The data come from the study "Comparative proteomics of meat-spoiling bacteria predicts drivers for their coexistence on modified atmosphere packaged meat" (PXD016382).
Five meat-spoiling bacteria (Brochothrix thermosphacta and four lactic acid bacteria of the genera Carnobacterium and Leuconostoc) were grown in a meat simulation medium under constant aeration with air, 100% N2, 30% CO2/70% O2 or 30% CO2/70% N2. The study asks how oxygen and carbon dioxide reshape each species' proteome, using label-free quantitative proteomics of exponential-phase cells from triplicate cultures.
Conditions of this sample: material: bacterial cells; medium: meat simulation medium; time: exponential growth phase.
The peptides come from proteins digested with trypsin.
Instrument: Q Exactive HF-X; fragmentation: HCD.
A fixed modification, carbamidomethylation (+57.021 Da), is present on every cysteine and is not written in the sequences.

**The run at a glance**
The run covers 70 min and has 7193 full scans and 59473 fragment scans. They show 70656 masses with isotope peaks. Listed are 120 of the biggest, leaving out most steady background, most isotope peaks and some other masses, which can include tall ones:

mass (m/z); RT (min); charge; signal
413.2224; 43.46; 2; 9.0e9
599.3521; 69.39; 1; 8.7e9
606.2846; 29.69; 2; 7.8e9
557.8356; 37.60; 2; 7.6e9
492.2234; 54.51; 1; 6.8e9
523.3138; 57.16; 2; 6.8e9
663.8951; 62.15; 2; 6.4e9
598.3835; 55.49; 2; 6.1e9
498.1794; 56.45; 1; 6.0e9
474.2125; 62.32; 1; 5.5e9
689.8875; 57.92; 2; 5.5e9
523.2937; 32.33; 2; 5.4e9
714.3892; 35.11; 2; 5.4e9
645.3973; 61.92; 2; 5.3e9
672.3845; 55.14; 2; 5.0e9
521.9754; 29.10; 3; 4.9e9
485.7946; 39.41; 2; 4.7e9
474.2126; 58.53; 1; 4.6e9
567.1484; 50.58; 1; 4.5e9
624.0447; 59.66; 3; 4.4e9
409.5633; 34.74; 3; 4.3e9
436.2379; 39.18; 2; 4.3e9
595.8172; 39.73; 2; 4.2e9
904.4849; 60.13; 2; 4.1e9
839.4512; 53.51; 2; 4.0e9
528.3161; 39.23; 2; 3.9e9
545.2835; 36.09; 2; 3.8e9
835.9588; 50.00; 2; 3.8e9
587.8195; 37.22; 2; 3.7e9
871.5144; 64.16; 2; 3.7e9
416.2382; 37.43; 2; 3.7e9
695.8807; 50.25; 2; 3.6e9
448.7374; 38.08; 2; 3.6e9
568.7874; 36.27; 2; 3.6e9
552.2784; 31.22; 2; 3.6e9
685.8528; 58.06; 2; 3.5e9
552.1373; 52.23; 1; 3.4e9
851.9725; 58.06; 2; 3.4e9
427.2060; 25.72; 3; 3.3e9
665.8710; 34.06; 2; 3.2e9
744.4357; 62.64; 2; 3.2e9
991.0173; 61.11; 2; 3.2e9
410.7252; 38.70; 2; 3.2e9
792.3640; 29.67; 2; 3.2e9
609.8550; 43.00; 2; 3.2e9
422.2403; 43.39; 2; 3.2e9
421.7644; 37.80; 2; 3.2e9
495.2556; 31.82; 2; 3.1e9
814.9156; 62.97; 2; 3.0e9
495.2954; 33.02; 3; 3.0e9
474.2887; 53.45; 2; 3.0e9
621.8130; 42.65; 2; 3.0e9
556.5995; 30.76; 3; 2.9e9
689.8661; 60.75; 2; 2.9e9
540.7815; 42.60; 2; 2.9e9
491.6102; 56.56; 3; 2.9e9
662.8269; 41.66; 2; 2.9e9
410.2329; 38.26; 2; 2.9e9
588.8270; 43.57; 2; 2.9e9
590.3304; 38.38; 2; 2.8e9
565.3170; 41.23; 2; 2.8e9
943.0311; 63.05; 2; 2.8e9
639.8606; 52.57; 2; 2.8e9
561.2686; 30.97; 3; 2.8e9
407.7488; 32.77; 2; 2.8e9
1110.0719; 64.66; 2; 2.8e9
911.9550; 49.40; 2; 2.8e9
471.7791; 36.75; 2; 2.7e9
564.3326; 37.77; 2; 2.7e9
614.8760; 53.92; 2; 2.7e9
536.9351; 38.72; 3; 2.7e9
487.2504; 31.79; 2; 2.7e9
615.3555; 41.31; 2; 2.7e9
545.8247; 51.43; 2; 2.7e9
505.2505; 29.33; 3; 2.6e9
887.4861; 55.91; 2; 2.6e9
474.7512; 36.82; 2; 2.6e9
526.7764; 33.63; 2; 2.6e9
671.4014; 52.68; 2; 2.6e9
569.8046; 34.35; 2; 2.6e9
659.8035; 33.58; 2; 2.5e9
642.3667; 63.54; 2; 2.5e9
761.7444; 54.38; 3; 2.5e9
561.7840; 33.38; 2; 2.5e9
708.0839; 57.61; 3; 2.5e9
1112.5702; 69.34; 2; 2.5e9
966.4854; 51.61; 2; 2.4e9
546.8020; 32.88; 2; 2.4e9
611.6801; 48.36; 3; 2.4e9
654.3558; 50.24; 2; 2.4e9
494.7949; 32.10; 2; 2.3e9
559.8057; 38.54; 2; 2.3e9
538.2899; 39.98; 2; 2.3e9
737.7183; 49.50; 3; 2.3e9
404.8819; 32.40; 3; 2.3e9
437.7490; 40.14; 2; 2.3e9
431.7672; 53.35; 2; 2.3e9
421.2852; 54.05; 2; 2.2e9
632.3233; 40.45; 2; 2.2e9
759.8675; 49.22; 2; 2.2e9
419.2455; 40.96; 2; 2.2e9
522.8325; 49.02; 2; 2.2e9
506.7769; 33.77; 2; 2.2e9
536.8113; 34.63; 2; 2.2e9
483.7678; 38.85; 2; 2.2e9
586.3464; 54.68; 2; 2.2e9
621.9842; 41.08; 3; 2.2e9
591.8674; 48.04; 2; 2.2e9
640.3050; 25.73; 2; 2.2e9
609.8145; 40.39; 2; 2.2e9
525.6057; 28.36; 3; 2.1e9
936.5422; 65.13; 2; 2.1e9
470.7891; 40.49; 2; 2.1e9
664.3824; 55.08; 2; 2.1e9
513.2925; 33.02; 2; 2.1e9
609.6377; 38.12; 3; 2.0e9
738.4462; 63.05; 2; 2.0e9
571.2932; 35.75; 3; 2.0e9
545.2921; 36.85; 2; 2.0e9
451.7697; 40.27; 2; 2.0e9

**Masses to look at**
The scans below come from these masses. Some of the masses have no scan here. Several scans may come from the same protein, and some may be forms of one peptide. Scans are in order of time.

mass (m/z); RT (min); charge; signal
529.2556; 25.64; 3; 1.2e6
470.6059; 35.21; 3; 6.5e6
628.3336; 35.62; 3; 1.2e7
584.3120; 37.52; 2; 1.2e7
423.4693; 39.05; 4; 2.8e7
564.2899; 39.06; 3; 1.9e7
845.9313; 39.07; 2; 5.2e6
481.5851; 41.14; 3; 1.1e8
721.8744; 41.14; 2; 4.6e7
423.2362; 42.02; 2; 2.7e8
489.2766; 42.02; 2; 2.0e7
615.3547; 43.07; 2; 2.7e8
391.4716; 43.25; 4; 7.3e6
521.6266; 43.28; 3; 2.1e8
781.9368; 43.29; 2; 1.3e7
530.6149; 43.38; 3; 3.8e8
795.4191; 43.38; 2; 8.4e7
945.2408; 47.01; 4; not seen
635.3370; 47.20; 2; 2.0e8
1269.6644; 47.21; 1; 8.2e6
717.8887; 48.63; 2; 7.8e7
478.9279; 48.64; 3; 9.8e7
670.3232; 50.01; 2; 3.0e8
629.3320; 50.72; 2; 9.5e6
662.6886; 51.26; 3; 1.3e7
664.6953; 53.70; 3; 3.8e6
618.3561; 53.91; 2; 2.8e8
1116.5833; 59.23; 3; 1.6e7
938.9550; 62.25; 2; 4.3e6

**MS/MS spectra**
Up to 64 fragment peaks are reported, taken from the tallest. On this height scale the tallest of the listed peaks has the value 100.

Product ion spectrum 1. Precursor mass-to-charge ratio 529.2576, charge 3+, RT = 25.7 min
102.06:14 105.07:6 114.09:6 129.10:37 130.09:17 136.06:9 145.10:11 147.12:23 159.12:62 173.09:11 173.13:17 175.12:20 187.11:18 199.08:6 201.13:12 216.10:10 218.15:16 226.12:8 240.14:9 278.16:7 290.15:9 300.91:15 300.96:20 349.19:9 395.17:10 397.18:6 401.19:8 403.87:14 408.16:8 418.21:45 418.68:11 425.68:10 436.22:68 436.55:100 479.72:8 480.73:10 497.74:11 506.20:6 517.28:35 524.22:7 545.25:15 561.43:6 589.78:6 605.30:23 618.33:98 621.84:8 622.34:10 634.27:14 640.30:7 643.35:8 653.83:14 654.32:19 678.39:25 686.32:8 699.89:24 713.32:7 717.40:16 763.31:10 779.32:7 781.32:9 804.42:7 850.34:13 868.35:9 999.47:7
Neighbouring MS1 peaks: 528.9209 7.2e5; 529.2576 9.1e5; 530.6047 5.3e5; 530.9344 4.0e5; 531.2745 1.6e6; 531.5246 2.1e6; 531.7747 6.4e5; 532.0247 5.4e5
Interpreted peaks:
- y1 +R, 175.12
- y2 +D, 290.15
- y3 +Q, 418.21
- y4 +V, 517.28
- y5 +T, 618.33
- y6 +V, 717.40
- y7 +S, 804.42
- b3 +EQH, 395.17
- b4 +E, 524.22
- b6 +QE, 781.32
- b7 +S, 868.35
- y3-17, 401.19
- b4-18, 506.20
- b5-18, 634.27
- b6-18, 763.31
- b7-18, 850.34
- b7-18^2, 425.68
- a1, 102.06
Interpretation: EQHEQESVTVQDR picked at isotope +1
How sure: very strong
Close rivals: n/a
Protein: Stress response regulator gls24 homolog (CKN69_00645, A0A2R7ZY87)

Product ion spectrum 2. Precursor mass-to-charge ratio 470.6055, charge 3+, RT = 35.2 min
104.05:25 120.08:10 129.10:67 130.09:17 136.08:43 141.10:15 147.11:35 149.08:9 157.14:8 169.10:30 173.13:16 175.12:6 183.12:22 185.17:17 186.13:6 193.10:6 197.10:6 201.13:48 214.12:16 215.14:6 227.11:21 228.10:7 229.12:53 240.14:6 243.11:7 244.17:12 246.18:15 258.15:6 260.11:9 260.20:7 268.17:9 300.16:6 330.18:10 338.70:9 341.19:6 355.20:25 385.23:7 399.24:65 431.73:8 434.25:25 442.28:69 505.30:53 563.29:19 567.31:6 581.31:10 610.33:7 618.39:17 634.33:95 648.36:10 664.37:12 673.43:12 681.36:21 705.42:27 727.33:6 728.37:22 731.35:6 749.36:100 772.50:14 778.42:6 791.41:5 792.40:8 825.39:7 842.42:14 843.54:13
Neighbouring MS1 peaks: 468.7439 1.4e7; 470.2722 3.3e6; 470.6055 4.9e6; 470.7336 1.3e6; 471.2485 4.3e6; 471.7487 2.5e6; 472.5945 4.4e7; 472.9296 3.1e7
Interpreted peaks:
- y1 +K, 147.11
- y2 +I, 260.20
- y5 +GST, 505.30
- y6 +L, 618.39
- y7 +S, 705.42
- y12^2, 648.36
- b7, 791.41
- y1-18, 129.10
- y1-17, 130.09
- imm(Y), 136.08
Interpretation: LKNQGYSLGSTIK picked at isotope +1
How sure: very strong
Close rivals: n/a
Protein: Putative hemin transport system permease protein HrtB (CKN69_07860, A0A7Z8CY72)

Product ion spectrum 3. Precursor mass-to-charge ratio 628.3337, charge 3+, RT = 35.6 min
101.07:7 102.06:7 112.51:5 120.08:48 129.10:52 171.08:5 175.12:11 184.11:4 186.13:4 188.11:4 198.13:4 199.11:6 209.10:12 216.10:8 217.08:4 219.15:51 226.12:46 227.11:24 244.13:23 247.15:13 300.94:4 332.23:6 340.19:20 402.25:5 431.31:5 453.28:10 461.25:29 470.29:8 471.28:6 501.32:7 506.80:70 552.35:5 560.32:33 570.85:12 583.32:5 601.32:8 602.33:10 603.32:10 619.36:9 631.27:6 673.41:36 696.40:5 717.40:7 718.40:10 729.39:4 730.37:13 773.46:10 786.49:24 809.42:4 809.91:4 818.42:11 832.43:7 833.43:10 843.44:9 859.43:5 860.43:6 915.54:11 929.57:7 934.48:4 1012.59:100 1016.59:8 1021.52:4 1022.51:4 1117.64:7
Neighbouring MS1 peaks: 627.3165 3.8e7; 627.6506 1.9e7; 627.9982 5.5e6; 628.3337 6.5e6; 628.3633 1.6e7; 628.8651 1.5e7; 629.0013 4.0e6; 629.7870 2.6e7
Interpreted peaks:
- y3 +GKK, 332.23
- y4 +V, 431.31
- y7 +NVE, 773.46
- y10 +SGV, 1016.59
- y11 +T, 1117.64
- y16^2, 818.42
- b2 +FV, 247.15
- y1-18, 129.10
- y16-18^2, 809.42
- y16-17^2, 809.91
- b17-18^2, 859.43
- a2, 219.15
- imm(E), 102.06
- imm(F), 120.08
Interpretation: FVNTDSTTSGVNVEVGKK picked at isotope +1
How sure: strong
Close rivals: n/a
Protein: Stress response regulator gls24 homolog (CKN69_00645, A0A2R7ZY87)

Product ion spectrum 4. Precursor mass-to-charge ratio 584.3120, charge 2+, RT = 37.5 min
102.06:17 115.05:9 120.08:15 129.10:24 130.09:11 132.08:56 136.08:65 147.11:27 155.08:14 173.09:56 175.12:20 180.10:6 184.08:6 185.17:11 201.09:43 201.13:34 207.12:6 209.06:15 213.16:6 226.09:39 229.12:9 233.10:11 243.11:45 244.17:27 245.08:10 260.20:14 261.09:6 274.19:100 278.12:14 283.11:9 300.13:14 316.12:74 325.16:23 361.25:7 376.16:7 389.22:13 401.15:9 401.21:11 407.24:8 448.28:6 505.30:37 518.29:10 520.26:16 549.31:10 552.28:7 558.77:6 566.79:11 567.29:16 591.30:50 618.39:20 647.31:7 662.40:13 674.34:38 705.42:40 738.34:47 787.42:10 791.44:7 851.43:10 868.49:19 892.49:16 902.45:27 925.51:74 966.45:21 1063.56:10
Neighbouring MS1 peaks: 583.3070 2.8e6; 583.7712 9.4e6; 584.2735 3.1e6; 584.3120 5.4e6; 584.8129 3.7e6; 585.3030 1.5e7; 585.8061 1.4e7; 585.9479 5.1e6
Interpreted peaks:
- y1 +K, 147.11
- y2 +I, 260.20
- y3 +T, 361.25
- y4 +S, 448.28
- y5 +G, 505.30
- y6 +L, 618.39
- y7 +S, 705.42
- y8 +Y, 868.49
- y9 +G, 925.51
- b2 +NQ, 243.11
- b3 +G, 300.13
- y1-18, 129.10
- y1-17, 130.09
- y10-18^2, 518.29
- b2-17, 226.09
- b3-17, 283.11
- imm(Y), 136.08
Interpretation: NQGYSLGSTIK
How sure: very strong
Close rivals: n/a
Protein: Putative hemin transport system permease protein HrtB (CKN69_07860, A0A7Z8CY72)
Apparently also in the isolation window: AEDIM(+15.99)AMDVR (2+, m/z 583.77): y1 175.12, b2 201.09, y2 274.19, b3 316.12, y3 389.22, y4 520.26, y5 591.30, y6 738.34, y7 851.43, y8 966.45

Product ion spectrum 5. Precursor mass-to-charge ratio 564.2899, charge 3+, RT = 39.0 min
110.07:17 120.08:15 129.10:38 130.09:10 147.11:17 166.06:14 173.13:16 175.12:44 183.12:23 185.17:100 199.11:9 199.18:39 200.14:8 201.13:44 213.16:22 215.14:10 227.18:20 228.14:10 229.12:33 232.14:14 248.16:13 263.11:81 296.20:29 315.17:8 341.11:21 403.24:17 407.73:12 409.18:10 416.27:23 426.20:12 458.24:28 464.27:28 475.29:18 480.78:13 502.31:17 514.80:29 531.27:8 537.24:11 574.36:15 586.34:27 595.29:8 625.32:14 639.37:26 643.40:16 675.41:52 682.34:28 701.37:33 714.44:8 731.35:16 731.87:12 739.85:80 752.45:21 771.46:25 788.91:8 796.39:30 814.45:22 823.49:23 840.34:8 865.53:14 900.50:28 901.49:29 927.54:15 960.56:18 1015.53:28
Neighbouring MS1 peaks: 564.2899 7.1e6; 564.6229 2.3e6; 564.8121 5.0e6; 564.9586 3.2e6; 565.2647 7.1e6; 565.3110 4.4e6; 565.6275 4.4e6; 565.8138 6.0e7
Interpreted peaks:
- y1 +R, 175.12
- y3 +LD, 403.24
- y4 +V, 502.31
- y5 +H, 639.37
- y6 +L, 752.45
- y7 +A, 823.49
- y8 +H, 960.56
- y8^2, 480.78
- y10^2 +CE, 625.32
- y11^2 +N, 682.34
- y12^2 +D, 739.85
- y13^2 +L, 796.39
- y13^3, 531.27
- b2 +VL, 213.16
- b12^2, 701.37
- a2, 185.17
- imm(H), 110.07
Interpretation: VLDNCEHALHVLDR
How sure: very strong
Close rivals: n/a
Protein: Asparagine--tRNA ligase (asnS, A0AAW8RH71)
Apparently also in the isolation window: IDEGANLGAIR (2+, m/z 564.81): b2 229.12, y4 416.27, y6 643.40, y8 771.46, y9 900.50, y10 1015.53

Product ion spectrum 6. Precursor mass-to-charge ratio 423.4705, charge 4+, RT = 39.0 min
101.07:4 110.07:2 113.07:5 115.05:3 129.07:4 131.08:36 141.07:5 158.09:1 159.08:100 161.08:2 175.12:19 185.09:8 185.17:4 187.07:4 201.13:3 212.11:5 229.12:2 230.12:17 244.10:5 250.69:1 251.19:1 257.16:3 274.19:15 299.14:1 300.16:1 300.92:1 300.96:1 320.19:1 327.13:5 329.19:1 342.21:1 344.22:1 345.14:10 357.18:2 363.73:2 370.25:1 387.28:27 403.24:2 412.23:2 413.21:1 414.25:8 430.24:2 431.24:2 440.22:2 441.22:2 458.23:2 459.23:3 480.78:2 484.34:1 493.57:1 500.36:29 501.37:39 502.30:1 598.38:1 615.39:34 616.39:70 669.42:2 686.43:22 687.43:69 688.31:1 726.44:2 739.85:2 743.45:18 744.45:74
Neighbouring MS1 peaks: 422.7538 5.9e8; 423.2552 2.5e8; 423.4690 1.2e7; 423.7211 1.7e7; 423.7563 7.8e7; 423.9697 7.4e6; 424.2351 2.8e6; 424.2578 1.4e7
The same neutral mass as scan 5, in a different charge state and at about the same time. Shared peaks include scan 5's y1, y3, y4, y8^2 and y12^2.
Interpreted peaks:
- y1 +R, 175.12
- y3 +LD, 403.24
- y4 +V, 502.30
- y5^2 +H, 320.19
- y8^2 +HAL, 480.78
- y12^2, 739.85
- y12^3, 493.57
- y1-17, 158.09
- a2, 185.17
- imm(H), 110.07
Interpretation: VLDNCEHALHVLDR
How sure: strong
Close rivals: n/a
Protein: Asparagine--tRNA ligase (asnS, A0AAW8RH71)
Apparently also in the isolation window: TGADLLVR (2+, m/z 422.75): b2 159.08, b3 230.12, y2 274.19, b4 345.14, y3 387.28, b5 458.23, y4 500.36, y5 615.39, y6 686.43, y7 743.45

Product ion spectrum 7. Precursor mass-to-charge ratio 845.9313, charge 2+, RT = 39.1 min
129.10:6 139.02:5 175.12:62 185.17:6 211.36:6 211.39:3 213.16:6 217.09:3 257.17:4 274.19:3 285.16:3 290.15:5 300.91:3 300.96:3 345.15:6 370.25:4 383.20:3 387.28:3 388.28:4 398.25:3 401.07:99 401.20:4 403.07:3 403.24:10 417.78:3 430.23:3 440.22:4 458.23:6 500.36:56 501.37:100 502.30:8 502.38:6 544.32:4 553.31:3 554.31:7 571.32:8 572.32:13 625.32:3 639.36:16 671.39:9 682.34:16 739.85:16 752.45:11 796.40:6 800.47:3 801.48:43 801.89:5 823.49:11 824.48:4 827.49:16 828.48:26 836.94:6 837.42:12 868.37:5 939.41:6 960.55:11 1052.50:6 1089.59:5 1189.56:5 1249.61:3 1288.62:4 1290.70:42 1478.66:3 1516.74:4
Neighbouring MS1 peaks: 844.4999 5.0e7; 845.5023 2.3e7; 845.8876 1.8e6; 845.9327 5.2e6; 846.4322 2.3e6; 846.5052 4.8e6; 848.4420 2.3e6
Same neutral mass as scan 5, in a different charge state and at about the same time. The peaks in common include that scan's y5, y6, y7, y8, y10^2, y11^2, y12^2 and y13^2.
Interpreted peaks:
- y1 +R, 175.12
- y2 +D, 290.15
- y3 +L, 403.24
- y4 +V, 502.30
- y5 +H, 639.36
- y6 +L, 752.45
- y7 +A, 823.49
- y8 +H, 960.55
- y9 +E, 1089.59
- y10 +C, 1249.61
- y10^2, 625.32
- y11^2 +N, 682.34
- y12^2 +D, 739.85
- y13^2 +L, 796.40
- b2 +VL, 213.16
- b7, 868.37
- b8 +A, 939.41
- b9 +L, 1052.50
- b10 +H, 1189.56
- b11 +V, 1288.62
- b13 +LD, 1516.74
- a2, 185.17
- parent-18^2, 836.94
- parent-17^2, 837.42
Interpretation: VLDNCEHALHVLDR
How sure: very strong
Close rivals: n/a
Protein: Asparagine--tRNA ligase (asnS, A0AAW8RH71)

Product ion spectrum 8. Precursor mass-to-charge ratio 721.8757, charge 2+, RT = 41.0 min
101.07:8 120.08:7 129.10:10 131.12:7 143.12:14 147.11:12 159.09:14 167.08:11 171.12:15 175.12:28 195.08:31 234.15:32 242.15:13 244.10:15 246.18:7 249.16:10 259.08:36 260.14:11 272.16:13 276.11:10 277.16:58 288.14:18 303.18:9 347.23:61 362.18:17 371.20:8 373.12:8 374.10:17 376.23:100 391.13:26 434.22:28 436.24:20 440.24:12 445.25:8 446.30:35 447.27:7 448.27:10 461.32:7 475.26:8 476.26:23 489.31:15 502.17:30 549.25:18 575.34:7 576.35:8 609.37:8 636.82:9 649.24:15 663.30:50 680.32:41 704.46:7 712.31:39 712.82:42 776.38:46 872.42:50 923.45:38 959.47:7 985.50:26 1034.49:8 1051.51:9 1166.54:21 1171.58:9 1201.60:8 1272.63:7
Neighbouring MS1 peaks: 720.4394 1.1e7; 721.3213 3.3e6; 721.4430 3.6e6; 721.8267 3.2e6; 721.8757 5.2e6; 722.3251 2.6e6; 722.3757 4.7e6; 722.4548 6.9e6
Interpreted peaks:
- y1 +R, 175.12
- y7, 872.42
- y8 +I, 985.50
- y9 +W, 1171.58
- y10 +T, 1272.63
- y10^2, 636.82
- b2 +AV, 171.12
- b3 +T, 272.16
- b4-18, 440.24
- a2, 143.12
- imm(W), 159.09
Interpretation: AVTWICGTEHIR
How sure: strong
Close rivals: n/a
Protein: Asparagine--tRNA ligase (asnS, A0AAW8RH71)

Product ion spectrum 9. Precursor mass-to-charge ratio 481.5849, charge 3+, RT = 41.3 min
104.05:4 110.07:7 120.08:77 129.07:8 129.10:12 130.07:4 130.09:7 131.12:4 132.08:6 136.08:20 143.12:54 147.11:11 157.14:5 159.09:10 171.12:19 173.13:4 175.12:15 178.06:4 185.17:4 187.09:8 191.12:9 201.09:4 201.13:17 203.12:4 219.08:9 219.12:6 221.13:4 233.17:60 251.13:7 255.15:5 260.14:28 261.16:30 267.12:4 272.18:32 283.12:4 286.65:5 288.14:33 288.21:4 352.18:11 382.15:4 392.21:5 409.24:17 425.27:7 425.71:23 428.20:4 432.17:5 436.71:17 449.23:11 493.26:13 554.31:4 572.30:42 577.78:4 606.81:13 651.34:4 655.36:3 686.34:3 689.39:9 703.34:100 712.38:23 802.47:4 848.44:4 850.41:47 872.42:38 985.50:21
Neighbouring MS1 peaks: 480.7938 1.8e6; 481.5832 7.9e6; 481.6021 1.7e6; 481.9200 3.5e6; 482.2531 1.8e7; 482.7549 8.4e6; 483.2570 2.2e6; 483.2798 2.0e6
The same neutral mass as scan 8, in a different charge state and at about the same time. Shared peaks include scan 8's b2, y1, y7 and y8.
Interpreted peaks:
- y1 +R, 175.12
- y2 +I, 288.21
- y3 +H, 425.27
- y4 +E, 554.31
- y5 +T, 655.36
- y6 +G, 712.38
- y7 +C, 872.42
- y7^2, 436.71
- y8 +I, 985.50
- y8^2, 493.26
- b2 +AV, 171.12
- y7-17^2, 428.20
- y9-17^2, 577.78
- a2, 143.12
- imm(H), 110.07
- imm(W), 159.09
Interpretation: AVTWICGTEHIR
How sure: very strong
Close rivals: n/a
Protein: Asparagine--tRNA ligase (asnS, A0AAW8RH71)

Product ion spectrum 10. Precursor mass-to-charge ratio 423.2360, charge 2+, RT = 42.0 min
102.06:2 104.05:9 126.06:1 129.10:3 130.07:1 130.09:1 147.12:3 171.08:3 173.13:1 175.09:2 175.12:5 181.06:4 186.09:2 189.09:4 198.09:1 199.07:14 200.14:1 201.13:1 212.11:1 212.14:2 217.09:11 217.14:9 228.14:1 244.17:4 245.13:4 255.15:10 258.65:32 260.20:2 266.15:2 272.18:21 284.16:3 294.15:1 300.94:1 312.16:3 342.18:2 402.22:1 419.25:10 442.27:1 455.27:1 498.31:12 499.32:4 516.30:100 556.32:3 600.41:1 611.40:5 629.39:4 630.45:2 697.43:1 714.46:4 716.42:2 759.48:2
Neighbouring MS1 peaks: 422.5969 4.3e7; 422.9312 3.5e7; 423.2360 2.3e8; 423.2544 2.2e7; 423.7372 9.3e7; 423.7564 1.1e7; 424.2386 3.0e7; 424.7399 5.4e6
Interpreted peaks:
- y1 +R, 175.12
- y2 +P, 272.18
- y3 +F, 419.25
- y4 +P, 516.30
- y4^2, 258.65
- y5 +I, 629.39
- y6 +S, 716.42
- b2 +ES, 217.09
- y2-17, 255.15
- y3-17, 402.22
- b2-18, 199.07
- b3-18, 312.16
- a1, 102.06
- a2, 189.09
- internal SI-28, 173.13
- internal SI, 201.13
- internal PF-28, 217.14
- internal PF, 245.13
Interpretation: ESIPFPR
How sure: very strong
Close rivals: n/a
Protein: Asparagine--tRNA ligase (asnS, A0AAW8RH71)

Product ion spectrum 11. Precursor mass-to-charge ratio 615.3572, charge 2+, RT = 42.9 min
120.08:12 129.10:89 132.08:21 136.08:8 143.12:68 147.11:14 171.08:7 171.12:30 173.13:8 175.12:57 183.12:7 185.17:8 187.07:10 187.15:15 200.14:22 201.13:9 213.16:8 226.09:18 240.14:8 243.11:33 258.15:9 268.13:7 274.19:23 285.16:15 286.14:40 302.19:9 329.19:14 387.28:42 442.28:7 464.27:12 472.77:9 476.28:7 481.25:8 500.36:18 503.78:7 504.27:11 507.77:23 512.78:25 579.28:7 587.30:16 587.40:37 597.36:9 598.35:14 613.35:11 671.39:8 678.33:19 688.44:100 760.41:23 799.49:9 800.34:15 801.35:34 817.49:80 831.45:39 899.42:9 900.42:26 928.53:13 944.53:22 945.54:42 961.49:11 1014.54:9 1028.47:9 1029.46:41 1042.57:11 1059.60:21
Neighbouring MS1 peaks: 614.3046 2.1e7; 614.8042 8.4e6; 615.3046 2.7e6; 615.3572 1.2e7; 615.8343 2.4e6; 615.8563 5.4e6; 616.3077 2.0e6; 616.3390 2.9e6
Interpreted peaks:
- y1 +R, 175.12
- y2 +V, 274.19
- y3 +L, 387.28
- y4 +I, 500.36
- y5 +S, 587.40
- y6 +T, 688.44
- y7 +E, 817.49
- y8 +Q, 945.54
- y9 +N, 1059.60
- b2 +GL, 171.12
- b3 +N, 285.16
- y8-17, 928.53
- y8-18^2, 464.27
- y9-17, 1042.57
- b3-17, 268.13
- a2, 143.12
- internal SI-28, 173.13
- internal SI-18, 183.12
- internal LV-28, 185.17
- internal SI, 201.13
- internal LV, 213.16
- internal NQ, 243.11
Interpretation: GLNQETSILVR
How sure: very strong
Close rivals: n/a
Protein: Asparagine--tRNA ligase (asnS, A0AAW8RH71)

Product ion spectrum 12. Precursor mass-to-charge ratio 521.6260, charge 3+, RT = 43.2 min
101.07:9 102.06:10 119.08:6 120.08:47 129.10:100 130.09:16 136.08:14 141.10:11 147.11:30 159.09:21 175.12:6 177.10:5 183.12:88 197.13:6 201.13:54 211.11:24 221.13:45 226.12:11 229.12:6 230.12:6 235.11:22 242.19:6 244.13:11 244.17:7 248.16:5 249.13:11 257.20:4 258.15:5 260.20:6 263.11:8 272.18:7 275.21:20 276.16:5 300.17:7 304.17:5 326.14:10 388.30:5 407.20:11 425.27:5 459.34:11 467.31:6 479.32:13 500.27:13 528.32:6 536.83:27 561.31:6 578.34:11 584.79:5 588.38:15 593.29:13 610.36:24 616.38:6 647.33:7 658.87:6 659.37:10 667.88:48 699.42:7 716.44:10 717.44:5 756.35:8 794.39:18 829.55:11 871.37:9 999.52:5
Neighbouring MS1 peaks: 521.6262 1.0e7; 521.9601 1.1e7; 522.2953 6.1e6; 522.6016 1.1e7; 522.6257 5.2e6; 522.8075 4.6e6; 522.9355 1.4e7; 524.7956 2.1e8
Interpreted peaks:
- y1 +K, 147.11
- y2 +K, 275.21
- y3 +I, 388.30
- y4 +A, 459.34
- y5 +E, 588.38
- y6 +Q, 716.44
- y8^2 +KL, 479.32
- y9^2 +D, 536.83
- y10^2 +F, 610.36
- y11^2 +D, 667.88
- b2 +EV, 229.12
- y1-18, 129.10
- y1-17, 130.09
- y2-18, 257.20
- y6-17, 699.42
- y9-17^2, 528.32
- y11-18^2, 658.87
- y11-17^2, 659.37
- b2-18, 211.11
- b3-18, 326.14
- a1, 102.06
- a2, 201.13
- internal DF-28, 235.11
- internal KL, 242.19
- internal DK, 244.13
- internal DF, 263.11
- imm(Q), 101.07
- imm(F), 120.08
Interpretation: EVDFDKLQEAIKK
How sure: very strong
Close rivals: n/a
Protein: Asparagine--tRNA ligase (asnS, A0AAW8RH71)

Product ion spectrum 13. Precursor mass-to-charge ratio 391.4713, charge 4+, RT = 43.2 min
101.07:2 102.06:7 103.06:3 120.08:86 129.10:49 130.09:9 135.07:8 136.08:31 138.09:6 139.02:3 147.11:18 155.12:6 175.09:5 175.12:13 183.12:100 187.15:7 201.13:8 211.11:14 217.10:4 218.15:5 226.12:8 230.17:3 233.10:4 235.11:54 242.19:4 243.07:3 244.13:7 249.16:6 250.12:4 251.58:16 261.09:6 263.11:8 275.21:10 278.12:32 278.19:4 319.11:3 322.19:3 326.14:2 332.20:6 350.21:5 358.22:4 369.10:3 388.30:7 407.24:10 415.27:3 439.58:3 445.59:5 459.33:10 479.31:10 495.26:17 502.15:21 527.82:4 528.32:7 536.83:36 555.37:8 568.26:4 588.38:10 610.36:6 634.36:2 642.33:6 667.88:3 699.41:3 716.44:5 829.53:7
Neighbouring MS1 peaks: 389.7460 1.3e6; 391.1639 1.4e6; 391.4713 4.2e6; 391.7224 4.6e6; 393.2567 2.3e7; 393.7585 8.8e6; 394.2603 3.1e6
The same neutral mass as scan 12, in a different charge state and at about the same time. Recurring here: that scan's y3, y4, y5, y6, y8^2, y9^2, y10^2 and y11^2.
Interpreted peaks:
- y1 +K, 147.11
- y2 +K, 275.21
- y3 +I, 388.30
- y4 +A, 459.33
- y4^2, 230.17
- y5 +E, 588.38
- y6 +Q, 716.44
- y7 +L, 829.53
- y7^2, 415.27
- y8^2 +K, 479.31
- y9^2 +D, 536.83
- y9^3, 358.22
- y10^2 +F, 610.36
- y10^3, 407.24
- y11^2 +D, 667.88
- y11^3, 445.59
- y1-18, 129.10
- y1-17, 130.09
- y6-17, 699.41
- y6-17^2, 350.21
- y9-18^2, 527.82
- y9-17^2, 528.32
- b2-18, 211.11
- b3-18, 326.14
- a1, 102.06
- a2, 201.13
- imm(Q), 101.07
- imm(F), 120.08
Interpretation: EVDFDKLQEAIKK
How sure: very strong
Close rivals: n/a
Protein: Asparagine--tRNA ligase (asnS, A0AAW8RH71)

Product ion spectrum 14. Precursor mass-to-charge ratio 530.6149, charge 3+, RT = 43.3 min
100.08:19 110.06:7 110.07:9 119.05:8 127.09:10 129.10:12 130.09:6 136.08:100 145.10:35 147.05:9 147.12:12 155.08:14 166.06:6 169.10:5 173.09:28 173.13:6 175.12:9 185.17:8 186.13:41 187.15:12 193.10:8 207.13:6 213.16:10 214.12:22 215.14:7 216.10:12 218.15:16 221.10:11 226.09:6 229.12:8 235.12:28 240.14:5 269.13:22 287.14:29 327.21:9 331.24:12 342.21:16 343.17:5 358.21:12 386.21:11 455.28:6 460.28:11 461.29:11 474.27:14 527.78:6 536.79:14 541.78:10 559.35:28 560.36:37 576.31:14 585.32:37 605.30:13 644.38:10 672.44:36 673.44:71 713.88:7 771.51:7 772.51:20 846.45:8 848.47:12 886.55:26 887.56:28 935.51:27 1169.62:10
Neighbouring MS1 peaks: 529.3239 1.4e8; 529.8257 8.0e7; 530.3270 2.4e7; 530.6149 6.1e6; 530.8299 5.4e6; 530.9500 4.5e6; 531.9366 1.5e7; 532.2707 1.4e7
Interpreted peaks:
- y1 +R, 175.12
- y4 +GLE, 474.27
- y6 +GL, 644.38
- y8 +GF, 848.47
- y9 +S, 935.51
- y10^2 +H, 536.79
- y11 +P, 1169.62
- y11^2, 585.32
- y14^2 +GTV, 713.88
- b2 +YG, 221.10
- y2-17, 287.14
- y10-18^2, 527.78
- y11-18^2, 576.31
- a2, 193.10
- imm(H), 110.07
- imm(Y), 136.08
Interpretation: YGTVPHSGFGLGLER
How sure: very strong
Close rivals: n/a
Protein: Asparagine--tRNA ligase (asnS, A0AAW8RH71)
Apparently also in the isolation window: ATNVIVEIAK (2+, m/z 529.32): y1 147.12, b2 173.09, y2 218.15, y3 331.24, b4 386.21, y4 460.28, y5 559.35, y6 672.44, y7 771.51

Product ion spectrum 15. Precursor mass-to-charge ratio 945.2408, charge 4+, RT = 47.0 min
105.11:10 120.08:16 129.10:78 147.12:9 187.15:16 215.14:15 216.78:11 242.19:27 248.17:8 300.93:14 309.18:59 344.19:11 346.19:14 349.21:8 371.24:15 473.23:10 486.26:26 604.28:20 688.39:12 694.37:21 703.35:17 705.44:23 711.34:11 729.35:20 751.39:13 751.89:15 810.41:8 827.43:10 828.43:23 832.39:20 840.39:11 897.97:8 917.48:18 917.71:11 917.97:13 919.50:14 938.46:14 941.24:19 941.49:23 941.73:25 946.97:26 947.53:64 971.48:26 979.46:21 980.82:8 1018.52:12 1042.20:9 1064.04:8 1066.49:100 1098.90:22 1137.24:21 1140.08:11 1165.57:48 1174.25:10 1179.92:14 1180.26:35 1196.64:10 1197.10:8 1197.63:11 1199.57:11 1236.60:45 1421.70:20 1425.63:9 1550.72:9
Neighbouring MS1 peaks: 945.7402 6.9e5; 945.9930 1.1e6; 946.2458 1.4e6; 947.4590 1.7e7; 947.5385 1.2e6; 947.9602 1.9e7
Interpreted peaks: none made
Interpretation: unidentified

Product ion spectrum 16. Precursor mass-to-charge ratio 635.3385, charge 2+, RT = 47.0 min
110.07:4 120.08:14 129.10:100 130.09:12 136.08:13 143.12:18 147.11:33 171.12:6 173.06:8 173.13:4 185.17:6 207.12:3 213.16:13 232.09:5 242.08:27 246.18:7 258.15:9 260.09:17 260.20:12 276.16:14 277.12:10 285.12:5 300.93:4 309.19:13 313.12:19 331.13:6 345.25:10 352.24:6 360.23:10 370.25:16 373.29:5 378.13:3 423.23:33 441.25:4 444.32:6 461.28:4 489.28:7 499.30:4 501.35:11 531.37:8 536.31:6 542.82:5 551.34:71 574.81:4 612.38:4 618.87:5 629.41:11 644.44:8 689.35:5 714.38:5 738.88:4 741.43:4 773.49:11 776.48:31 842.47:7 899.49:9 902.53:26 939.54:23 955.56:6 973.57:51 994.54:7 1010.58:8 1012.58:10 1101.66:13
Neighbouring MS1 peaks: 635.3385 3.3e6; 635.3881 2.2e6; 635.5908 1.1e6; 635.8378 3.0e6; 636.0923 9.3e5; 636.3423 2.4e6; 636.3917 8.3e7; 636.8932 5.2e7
Interpreted peaks:
- y1 +K, 147.11
- y2 +V, 246.18
- y3 +V, 345.25
- y4 +V, 444.32
- y5 +G, 501.35
- y6 +Q, 629.41
- y7 +F, 776.48
- y8 +Y, 939.54
- y9 +A, 1010.58
- b2 +DG, 173.06
- b3 +S, 260.09
- b4 +A, 331.13
- y1-18, 129.10
- y1-17, 130.09
- y6-17, 612.38
- b3-18, 242.08
- b4-18, 313.12
- a3, 232.09
- imm(F), 120.08
- imm(Y), 136.08
Interpretation: DGSAYFQGVVVK
How sure: very strong
Close rivals: n/a
Protein: Asparagine--tRNA ligase (asnS, A0AAW8RH71)

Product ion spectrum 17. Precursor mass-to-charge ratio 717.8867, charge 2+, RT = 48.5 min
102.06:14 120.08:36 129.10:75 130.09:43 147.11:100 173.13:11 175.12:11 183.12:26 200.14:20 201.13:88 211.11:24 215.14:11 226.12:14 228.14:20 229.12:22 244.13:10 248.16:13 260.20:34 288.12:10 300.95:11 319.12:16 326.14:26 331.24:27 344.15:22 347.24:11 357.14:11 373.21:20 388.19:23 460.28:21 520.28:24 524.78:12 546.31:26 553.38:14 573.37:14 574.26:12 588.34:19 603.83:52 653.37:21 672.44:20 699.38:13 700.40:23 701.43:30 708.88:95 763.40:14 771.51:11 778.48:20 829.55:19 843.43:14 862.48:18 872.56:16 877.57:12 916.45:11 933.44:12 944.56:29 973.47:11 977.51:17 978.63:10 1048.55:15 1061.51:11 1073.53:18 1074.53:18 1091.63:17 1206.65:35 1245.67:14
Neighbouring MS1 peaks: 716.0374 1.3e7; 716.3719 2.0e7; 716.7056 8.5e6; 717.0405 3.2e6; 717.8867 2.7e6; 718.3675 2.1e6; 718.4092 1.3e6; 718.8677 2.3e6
Against scan 13, the neutral mass is about 128.10 Da lighter. Shared peaks include that scan's y1. Moved by the same mass: that scan's y3 to 260.20 (y2 here), y4 to 331.24 (y3 here), y5 to 460.28 (y4 here), y6 to 588.34 (y5 here), y7 to 701.43 (y6 here).
Interpreted peaks:
- y1 +K, 147.11
- y2 +I, 260.20
- y3 +A, 331.24
- y4 +E, 460.28
- y5 +Q, 588.34
- y6 +L, 701.43
- y8 +DK, 944.56
- y9 +F, 1091.63
- y9^2, 546.31
- y10 +D, 1206.65
- y10^2, 603.83
- y11^2 +V, 653.37
- b2 +EV, 229.12
- b3 +D, 344.15
- y1-18, 129.10
- y1-17, 130.09
- b2-18, 211.11
- b3-18, 326.14
- a1, 102.06
- a2, 201.13
- parent-18^2, 708.88
- internal DK, 244.13
- imm(F), 120.08
Interpretation: EVDFDKLQEAIK
How sure: very strong
Close rivals: n/a
Protein: Asparagine--tRNA ligase (asnS, A0AAW8RH71)

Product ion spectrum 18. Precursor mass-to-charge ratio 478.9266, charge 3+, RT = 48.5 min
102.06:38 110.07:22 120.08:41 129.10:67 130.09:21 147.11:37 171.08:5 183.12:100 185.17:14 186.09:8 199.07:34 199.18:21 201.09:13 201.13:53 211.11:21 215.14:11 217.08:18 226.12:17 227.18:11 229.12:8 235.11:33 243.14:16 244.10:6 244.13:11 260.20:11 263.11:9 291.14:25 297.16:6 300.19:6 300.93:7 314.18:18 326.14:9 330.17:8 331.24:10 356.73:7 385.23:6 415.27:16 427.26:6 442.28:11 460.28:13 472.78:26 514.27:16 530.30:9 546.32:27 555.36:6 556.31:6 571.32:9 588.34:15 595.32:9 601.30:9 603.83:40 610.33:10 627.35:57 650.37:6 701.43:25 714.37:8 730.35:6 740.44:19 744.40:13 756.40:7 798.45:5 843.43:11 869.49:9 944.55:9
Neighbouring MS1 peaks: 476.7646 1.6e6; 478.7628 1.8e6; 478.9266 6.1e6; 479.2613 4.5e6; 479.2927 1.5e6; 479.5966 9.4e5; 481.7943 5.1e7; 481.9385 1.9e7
The same neutral mass as scan 17, in a different charge state and at about the same time. Recurring here: that scan's y2, y3, y4, y5, y6, y8, y9^2 and y10^2.
Interpreted peaks:
- y1 +K, 147.11
- y2 +I, 260.20
- y3 +A, 331.24
- y4 +E, 460.28
- y5 +Q, 588.34
- y6 +L, 701.43
- y7^2 +K, 415.27
- y8 +D, 944.55
- y8^2, 472.78
- y9^2 +F, 546.32
- y10^2 +D, 603.83
- b2 +EV, 229.12
- y1-18, 129.10
- y1-17, 130.09
- y5-17, 571.32
- y10-17^2, 595.32
- b2-18, 211.11
- b3-18, 326.14
- a1, 102.06
- a2, 201.13
- internal EAI, 314.18
- imm(F), 120.08
Interpretation: EVDFDKLQEAIK
How sure: very strong
Close rivals: n/a
Protein: Asparagine--tRNA ligase (asnS, A0AAW8RH71)

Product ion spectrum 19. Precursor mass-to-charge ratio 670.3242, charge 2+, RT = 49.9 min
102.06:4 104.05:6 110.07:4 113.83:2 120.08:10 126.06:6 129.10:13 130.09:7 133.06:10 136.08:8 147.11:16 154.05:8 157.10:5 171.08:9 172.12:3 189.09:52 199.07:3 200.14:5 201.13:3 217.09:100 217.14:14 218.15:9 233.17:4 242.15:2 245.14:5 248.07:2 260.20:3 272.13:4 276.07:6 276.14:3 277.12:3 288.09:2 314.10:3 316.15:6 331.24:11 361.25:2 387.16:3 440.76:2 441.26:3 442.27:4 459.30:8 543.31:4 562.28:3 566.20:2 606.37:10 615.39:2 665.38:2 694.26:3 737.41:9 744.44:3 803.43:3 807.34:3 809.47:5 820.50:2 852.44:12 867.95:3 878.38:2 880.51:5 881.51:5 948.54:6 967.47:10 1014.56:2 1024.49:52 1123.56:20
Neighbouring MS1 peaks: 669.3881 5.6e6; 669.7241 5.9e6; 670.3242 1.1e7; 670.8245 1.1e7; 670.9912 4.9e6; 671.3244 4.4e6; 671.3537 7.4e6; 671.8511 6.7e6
Interpreted peaks:
- y1 +K, 147.11
- y2 +A, 218.15
- y3 +L, 331.24
- y4 +Q, 459.30
- y5 +F, 606.37
- y6 +M, 737.41
- y7 +D, 852.44
- y8 +D, 967.47
- y9 +G, 1024.49
- y10 +V, 1123.56
- y10^2, 562.28
- b2 +SE, 217.09
- b3 +V, 316.15
- y1-18, 129.10
- y1-17, 130.09
- y2-18, 200.14
- y2-17, 201.13
- y4-17, 442.27
- b2-18, 199.07
- a2, 189.09
- internal VG, 157.10
- internal QL, 242.15
- internal VGD, 272.13
- internal FQ, 276.14
- internal GDD, 288.09
- internal VGDD, 387.16
- imm(E), 102.06
- imm(M), 104.05
- imm(F), 120.08
Interpretation: SEVGDDMFQLAK
How sure: very strong
Close rivals: n/a
Protein: Asparagine--tRNA ligase (asnS, A0AAW8RH71)

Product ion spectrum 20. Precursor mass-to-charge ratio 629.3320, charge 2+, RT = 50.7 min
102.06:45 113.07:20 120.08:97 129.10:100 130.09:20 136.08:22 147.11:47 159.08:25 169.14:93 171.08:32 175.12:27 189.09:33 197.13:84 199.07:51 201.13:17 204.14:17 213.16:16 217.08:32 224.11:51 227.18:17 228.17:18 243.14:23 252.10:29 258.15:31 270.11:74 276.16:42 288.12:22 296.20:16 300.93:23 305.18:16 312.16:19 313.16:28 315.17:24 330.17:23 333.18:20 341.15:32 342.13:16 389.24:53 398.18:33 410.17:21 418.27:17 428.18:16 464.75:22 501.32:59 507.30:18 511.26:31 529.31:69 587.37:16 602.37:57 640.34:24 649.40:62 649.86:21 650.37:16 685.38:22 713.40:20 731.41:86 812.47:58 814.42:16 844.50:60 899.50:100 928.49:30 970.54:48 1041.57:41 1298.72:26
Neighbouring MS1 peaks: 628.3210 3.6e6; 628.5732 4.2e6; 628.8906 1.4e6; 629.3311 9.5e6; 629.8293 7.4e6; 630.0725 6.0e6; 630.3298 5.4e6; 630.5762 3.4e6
Interpreted peaks:
- y1 +K, 147.11
- y2 +E, 276.16
- y3 +I, 389.24
- y5 +FL, 649.40
- y6 +Y, 812.47
- y7 +S, 899.50
- y8 +A, 970.54
- y9 +A, 1041.57
- b2 +ES, 217.08
- b3 +A, 288.12
- y1-18, 129.10
- y1-17, 130.09
- y2-18, 258.15
- b2-18, 199.07
- b3-18, 270.11
- b4-18, 341.15
- b5-18, 428.18
- a1, 102.06
- a2, 189.09
- internal SYF, 398.18
- internal SYFL, 511.26
- imm(F), 120.08
- imm(Y), 136.08
Interpretation: ESAASYFLIEK
How sure: very strong
Close rivals: n/a
Protein: Putative hemin transport system permease protein HrtB (CKN69_07860, A0A7Z8CY72)

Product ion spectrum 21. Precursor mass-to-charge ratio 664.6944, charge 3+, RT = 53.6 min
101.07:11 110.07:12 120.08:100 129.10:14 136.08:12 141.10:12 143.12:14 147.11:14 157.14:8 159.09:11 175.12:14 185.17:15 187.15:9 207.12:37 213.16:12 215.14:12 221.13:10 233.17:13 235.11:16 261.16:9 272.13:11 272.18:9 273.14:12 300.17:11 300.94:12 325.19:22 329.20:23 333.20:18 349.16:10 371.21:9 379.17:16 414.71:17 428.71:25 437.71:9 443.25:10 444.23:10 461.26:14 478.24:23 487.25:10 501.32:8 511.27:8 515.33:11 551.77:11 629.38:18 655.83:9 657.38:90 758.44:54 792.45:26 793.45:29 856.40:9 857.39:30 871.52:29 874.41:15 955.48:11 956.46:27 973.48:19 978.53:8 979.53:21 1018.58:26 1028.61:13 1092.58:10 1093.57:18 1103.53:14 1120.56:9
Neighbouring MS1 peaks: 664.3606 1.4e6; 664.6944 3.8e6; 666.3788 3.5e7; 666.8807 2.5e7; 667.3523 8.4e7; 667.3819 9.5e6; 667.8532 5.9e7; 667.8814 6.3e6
Interpreted peaks:
- y1 +K, 147.11
- y2 +W, 333.20
- y3 +Q, 461.26
- y5 +PV, 657.38
- y5^2, 329.20
- y6 +T, 758.44
- y7 +L, 871.52
- y8 +F, 1018.58
- b8, 874.41
- b8^2, 437.71
- b9 +V, 973.48
- b9^2, 487.25
- b10 +F, 1120.56
- y1-18, 129.10
- y3-17, 444.23
- b7-18^2, 379.17
- b8-18, 856.40
- b8-17, 857.39
- b8-18^2, 428.71
- b9-18, 955.48
- b9-17, 956.46
- b9-18^2, 478.24
- b10-17, 1103.53
- b10-18^2, 551.77
- a1, 101.07
- internal LT-28, 187.15
- internal LT, 215.14
- internal FL-28, 233.17
- internal FL, 261.16
- internal PVQ, 325.19
- internal PVQW, 511.27
- imm(H), 110.07
- imm(F), 120.08
- imm(Y), 136.08
- imm(W), 159.09
Interpretation: QTYSHTGVVFLTPVQWK picked at isotope +1
How sure: strong
Close rivals: n/a
Protein: Putative hemin transport system permease protein HrtB (CKN69_07860, A0A7Z8CY72)

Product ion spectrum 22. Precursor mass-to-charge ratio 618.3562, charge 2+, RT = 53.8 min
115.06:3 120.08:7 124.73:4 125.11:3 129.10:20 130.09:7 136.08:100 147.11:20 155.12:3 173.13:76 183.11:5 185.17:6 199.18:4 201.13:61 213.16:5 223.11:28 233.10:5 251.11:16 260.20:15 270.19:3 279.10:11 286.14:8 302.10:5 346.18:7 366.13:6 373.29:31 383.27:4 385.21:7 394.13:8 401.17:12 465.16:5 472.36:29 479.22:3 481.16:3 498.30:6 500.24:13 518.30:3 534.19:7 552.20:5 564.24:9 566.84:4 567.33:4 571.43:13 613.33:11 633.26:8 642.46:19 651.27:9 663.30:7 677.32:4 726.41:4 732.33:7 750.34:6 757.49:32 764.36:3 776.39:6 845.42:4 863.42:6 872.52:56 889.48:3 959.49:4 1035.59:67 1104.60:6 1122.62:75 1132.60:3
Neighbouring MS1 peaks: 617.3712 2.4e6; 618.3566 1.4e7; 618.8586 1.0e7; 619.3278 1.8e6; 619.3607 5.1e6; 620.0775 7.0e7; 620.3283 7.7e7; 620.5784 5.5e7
Interpreted peaks:
- y1 +K, 147.11
- y2 +L, 260.20
- y3 +L, 373.29
- y4 +V, 472.36
- y5 +V, 571.43
- y6 +A, 642.46
- y7 +D, 757.49
- y8 +D, 872.52
- y9 +Y, 1035.59
- y10 +S, 1122.62
- b2 +IS, 201.13
- b4 +YD, 479.22
- b7 +DAV, 764.36
- b8 +V, 863.42
- y1-18, 129.10
- y1-17, 130.09
- y10-18, 1104.60
- b2-18, 183.11
- b3-18, 346.18
- b8-18, 845.42
- a2, 173.13
- internal VL-28, 185.17
- internal VL, 213.16
- internal SY-28, 223.11
- internal SY-18, 233.10
- internal SY, 251.11
- internal AVV, 270.19
- internal YD, 279.10
- internal DAV, 286.14
- internal DDA, 302.10
- internal SYD, 366.13
- internal AVVL, 383.27
- internal DAVV, 385.21
- internal YDD, 394.13
- internal DDAV, 401.17
- internal YDDA, 465.16
- internal SYDD, 481.16
- imm(Y), 136.08
Interpretation: ISYDDAVVLLK
How sure: very strong
Close rivals: n/a
Protein: Asparagine--tRNA ligase (asnS, A0AAW8RH71)

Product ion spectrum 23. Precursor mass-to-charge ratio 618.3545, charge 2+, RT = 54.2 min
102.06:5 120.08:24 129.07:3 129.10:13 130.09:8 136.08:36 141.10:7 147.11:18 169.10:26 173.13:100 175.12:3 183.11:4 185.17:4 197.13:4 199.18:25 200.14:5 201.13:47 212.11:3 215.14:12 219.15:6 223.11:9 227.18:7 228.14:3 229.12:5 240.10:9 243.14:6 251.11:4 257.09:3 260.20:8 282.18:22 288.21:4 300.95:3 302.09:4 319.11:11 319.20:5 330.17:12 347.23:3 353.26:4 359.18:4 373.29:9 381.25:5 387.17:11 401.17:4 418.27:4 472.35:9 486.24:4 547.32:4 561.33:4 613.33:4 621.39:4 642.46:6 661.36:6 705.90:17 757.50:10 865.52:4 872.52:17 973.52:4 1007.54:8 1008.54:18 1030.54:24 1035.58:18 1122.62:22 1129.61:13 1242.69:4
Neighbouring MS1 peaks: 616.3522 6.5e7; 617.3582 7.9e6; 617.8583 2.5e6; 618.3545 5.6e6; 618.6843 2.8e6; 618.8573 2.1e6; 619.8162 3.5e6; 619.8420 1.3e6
The same precursor as scan 22 and at about the same time. The peaks in common include scan 22's y2, y3, y4, y6, y7, y8, y9 and y10.
Interpreted peaks:
- y1 +K, 147.11
- y2 +L, 260.20
- y3 +L, 373.29
- y4 +V, 472.35
- y6 +AV, 642.46
- y7 +D, 757.50
- y8 +D, 872.52
- y9 +Y, 1035.58
- y10 +S, 1122.62
- b2 +IS, 201.13
- y1-18, 129.10
- y1-17, 130.09
- b2-18, 183.11
- a2, 173.13
- internal LL-28, 199.18
- internal SY-28, 223.11
- internal LL, 227.18
- internal SY, 251.11
- internal DDAV, 401.17
- imm(Y), 136.08
Interpretation: ISYDDAVVLLK
How sure: very strong
Close rivals: n/a
Protein: Asparagine--tRNA ligase (asnS, A0AAW8RH71)

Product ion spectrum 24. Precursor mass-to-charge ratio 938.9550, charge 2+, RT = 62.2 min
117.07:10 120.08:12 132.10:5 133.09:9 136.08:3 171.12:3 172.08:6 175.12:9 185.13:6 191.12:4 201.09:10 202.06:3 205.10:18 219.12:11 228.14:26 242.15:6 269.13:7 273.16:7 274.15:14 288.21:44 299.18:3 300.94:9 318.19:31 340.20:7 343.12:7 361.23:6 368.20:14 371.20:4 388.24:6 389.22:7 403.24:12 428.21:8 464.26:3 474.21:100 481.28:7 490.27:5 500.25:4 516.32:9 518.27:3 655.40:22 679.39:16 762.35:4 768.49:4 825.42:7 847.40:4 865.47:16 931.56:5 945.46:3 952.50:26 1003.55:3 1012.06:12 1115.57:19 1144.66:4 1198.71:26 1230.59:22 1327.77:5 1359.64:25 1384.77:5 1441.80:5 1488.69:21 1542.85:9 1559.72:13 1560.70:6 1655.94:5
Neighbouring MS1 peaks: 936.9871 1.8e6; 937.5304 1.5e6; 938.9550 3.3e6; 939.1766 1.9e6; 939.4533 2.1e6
Interpreted peaks:
- y1 +R, 175.12
- y2 +L, 288.21
- y3 +D, 403.24
- y4 +L, 516.32
- y5 +Y, 679.39
- y6 +W, 865.47
- y7 +S, 952.50
- y8 +Y, 1115.57
- y9 +D, 1230.59
- y10 +E, 1359.64
- y11 +E, 1488.69
- y12 +A, 1559.72
- b2 +FG, 205.10
- b3 +L, 318.19
- b4 +A, 389.22
- b5 +E, 518.27
- b7 +ED, 762.35
- b5-18, 500.25
- a4, 361.23
- a5, 490.27
- internal GL, 171.12
- internal LA, 185.13
- internal AE, 201.09
- internal GLA, 242.15
- internal GLAE, 371.20
- imm(F), 120.08
- imm(Y), 136.08
Interpretation: FGLAEEDYSWYLDLR
How sure: very strong
Close rivals: n/a
Protein: Asparagine--tRNA ligase (asnS, A0AAW8RH71)

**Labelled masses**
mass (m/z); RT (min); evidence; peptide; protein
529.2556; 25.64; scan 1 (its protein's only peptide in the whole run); EQHEQESVTVQDR picked at isotope +1; Stress response regulator gls24 homolog (A0A2R7ZY87) (rests on one peptide)
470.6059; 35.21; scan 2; LKNQGYSLGSTIK picked at isotope +1; Putative hemin transport system permease protein HrtB (A0A7Z8CY72)
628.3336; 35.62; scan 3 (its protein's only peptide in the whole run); FVNTDSTTSGVNVEVGKK picked at isotope +1; Stress response regulator gls24 homolog (A0A2R7ZY87) (rests on one peptide)
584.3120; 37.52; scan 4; NQGYSLGSTIK; Putative hemin transport system permease protein HrtB (A0A7Z8CY72)
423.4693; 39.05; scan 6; VLDNCEHALHVLDR; asnS
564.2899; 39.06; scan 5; VLDNCEHALHVLDR; asnS
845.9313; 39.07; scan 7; VLDNCEHALHVLDR; asnS
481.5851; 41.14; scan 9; AVTWICGTEHIR; asnS
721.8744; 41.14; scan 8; AVTWICGTEHIR; asnS
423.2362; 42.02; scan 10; ESIPFPR; asnS
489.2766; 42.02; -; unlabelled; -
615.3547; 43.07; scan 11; GLNQETSILVR; asnS
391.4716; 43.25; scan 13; EVDFDKLQEAIKK; asnS
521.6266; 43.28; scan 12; EVDFDKLQEAIKK; asnS
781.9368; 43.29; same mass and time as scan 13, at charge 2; EVDFDKLQEAIKK; asnS
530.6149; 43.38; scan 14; YGTVPHSGFGLGLER; asnS
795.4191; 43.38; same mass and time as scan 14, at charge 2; YGTVPHSGFGLGLER; asnS
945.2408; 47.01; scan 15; unlabelled; -
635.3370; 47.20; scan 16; DGSAYFQGVVVK; asnS
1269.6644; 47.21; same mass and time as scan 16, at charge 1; DGSAYFQGVVVK; asnS
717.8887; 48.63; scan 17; EVDFDKLQEAIK; asnS
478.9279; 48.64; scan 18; EVDFDKLQEAIK; asnS
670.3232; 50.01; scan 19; SEVGDDMFQLAK; asnS
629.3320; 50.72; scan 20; ESAASYFLIEK; Putative hemin transport system permease protein HrtB (A0A7Z8CY72)
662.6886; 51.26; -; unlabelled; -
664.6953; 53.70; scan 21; QTYSHTGVVFLTPVQWK picked at isotope +1; Putative hemin transport system permease protein HrtB (A0A7Z8CY72)
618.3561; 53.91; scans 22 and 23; ISYDDAVVLLK; asnS
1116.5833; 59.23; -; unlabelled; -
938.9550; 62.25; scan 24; FGLAEEDYSWYLDLR; asnS

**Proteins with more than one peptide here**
- Scans 1 and 3: 2 peptides of Stress response regulator gls24 homolog (CKN69_00645, A0A2R7ZY87). These scans cover residues 59-76 and 129-141 of its 181 residues.
- Scans 2, 4, 20 and 21: 4 peptides of Putative hemin transport system permease protein HrtB (CKN69_07860, A0A7Z8CY72). These scans cover residues 49-59, 141-153 and 170-186 of its 362 residues.
- Scans 5, 6, 7, 8, 9, 10, 11, 12, 13, 14, 16, 17, 18, 19, 22, 23 and 24: 11 peptides of Asparagine--tRNA ligase (asnS, A0AAW8RH71). These scans cover residues 39-73, 250-263, 279-289, 363-390 and 392-425 of its 432 residues.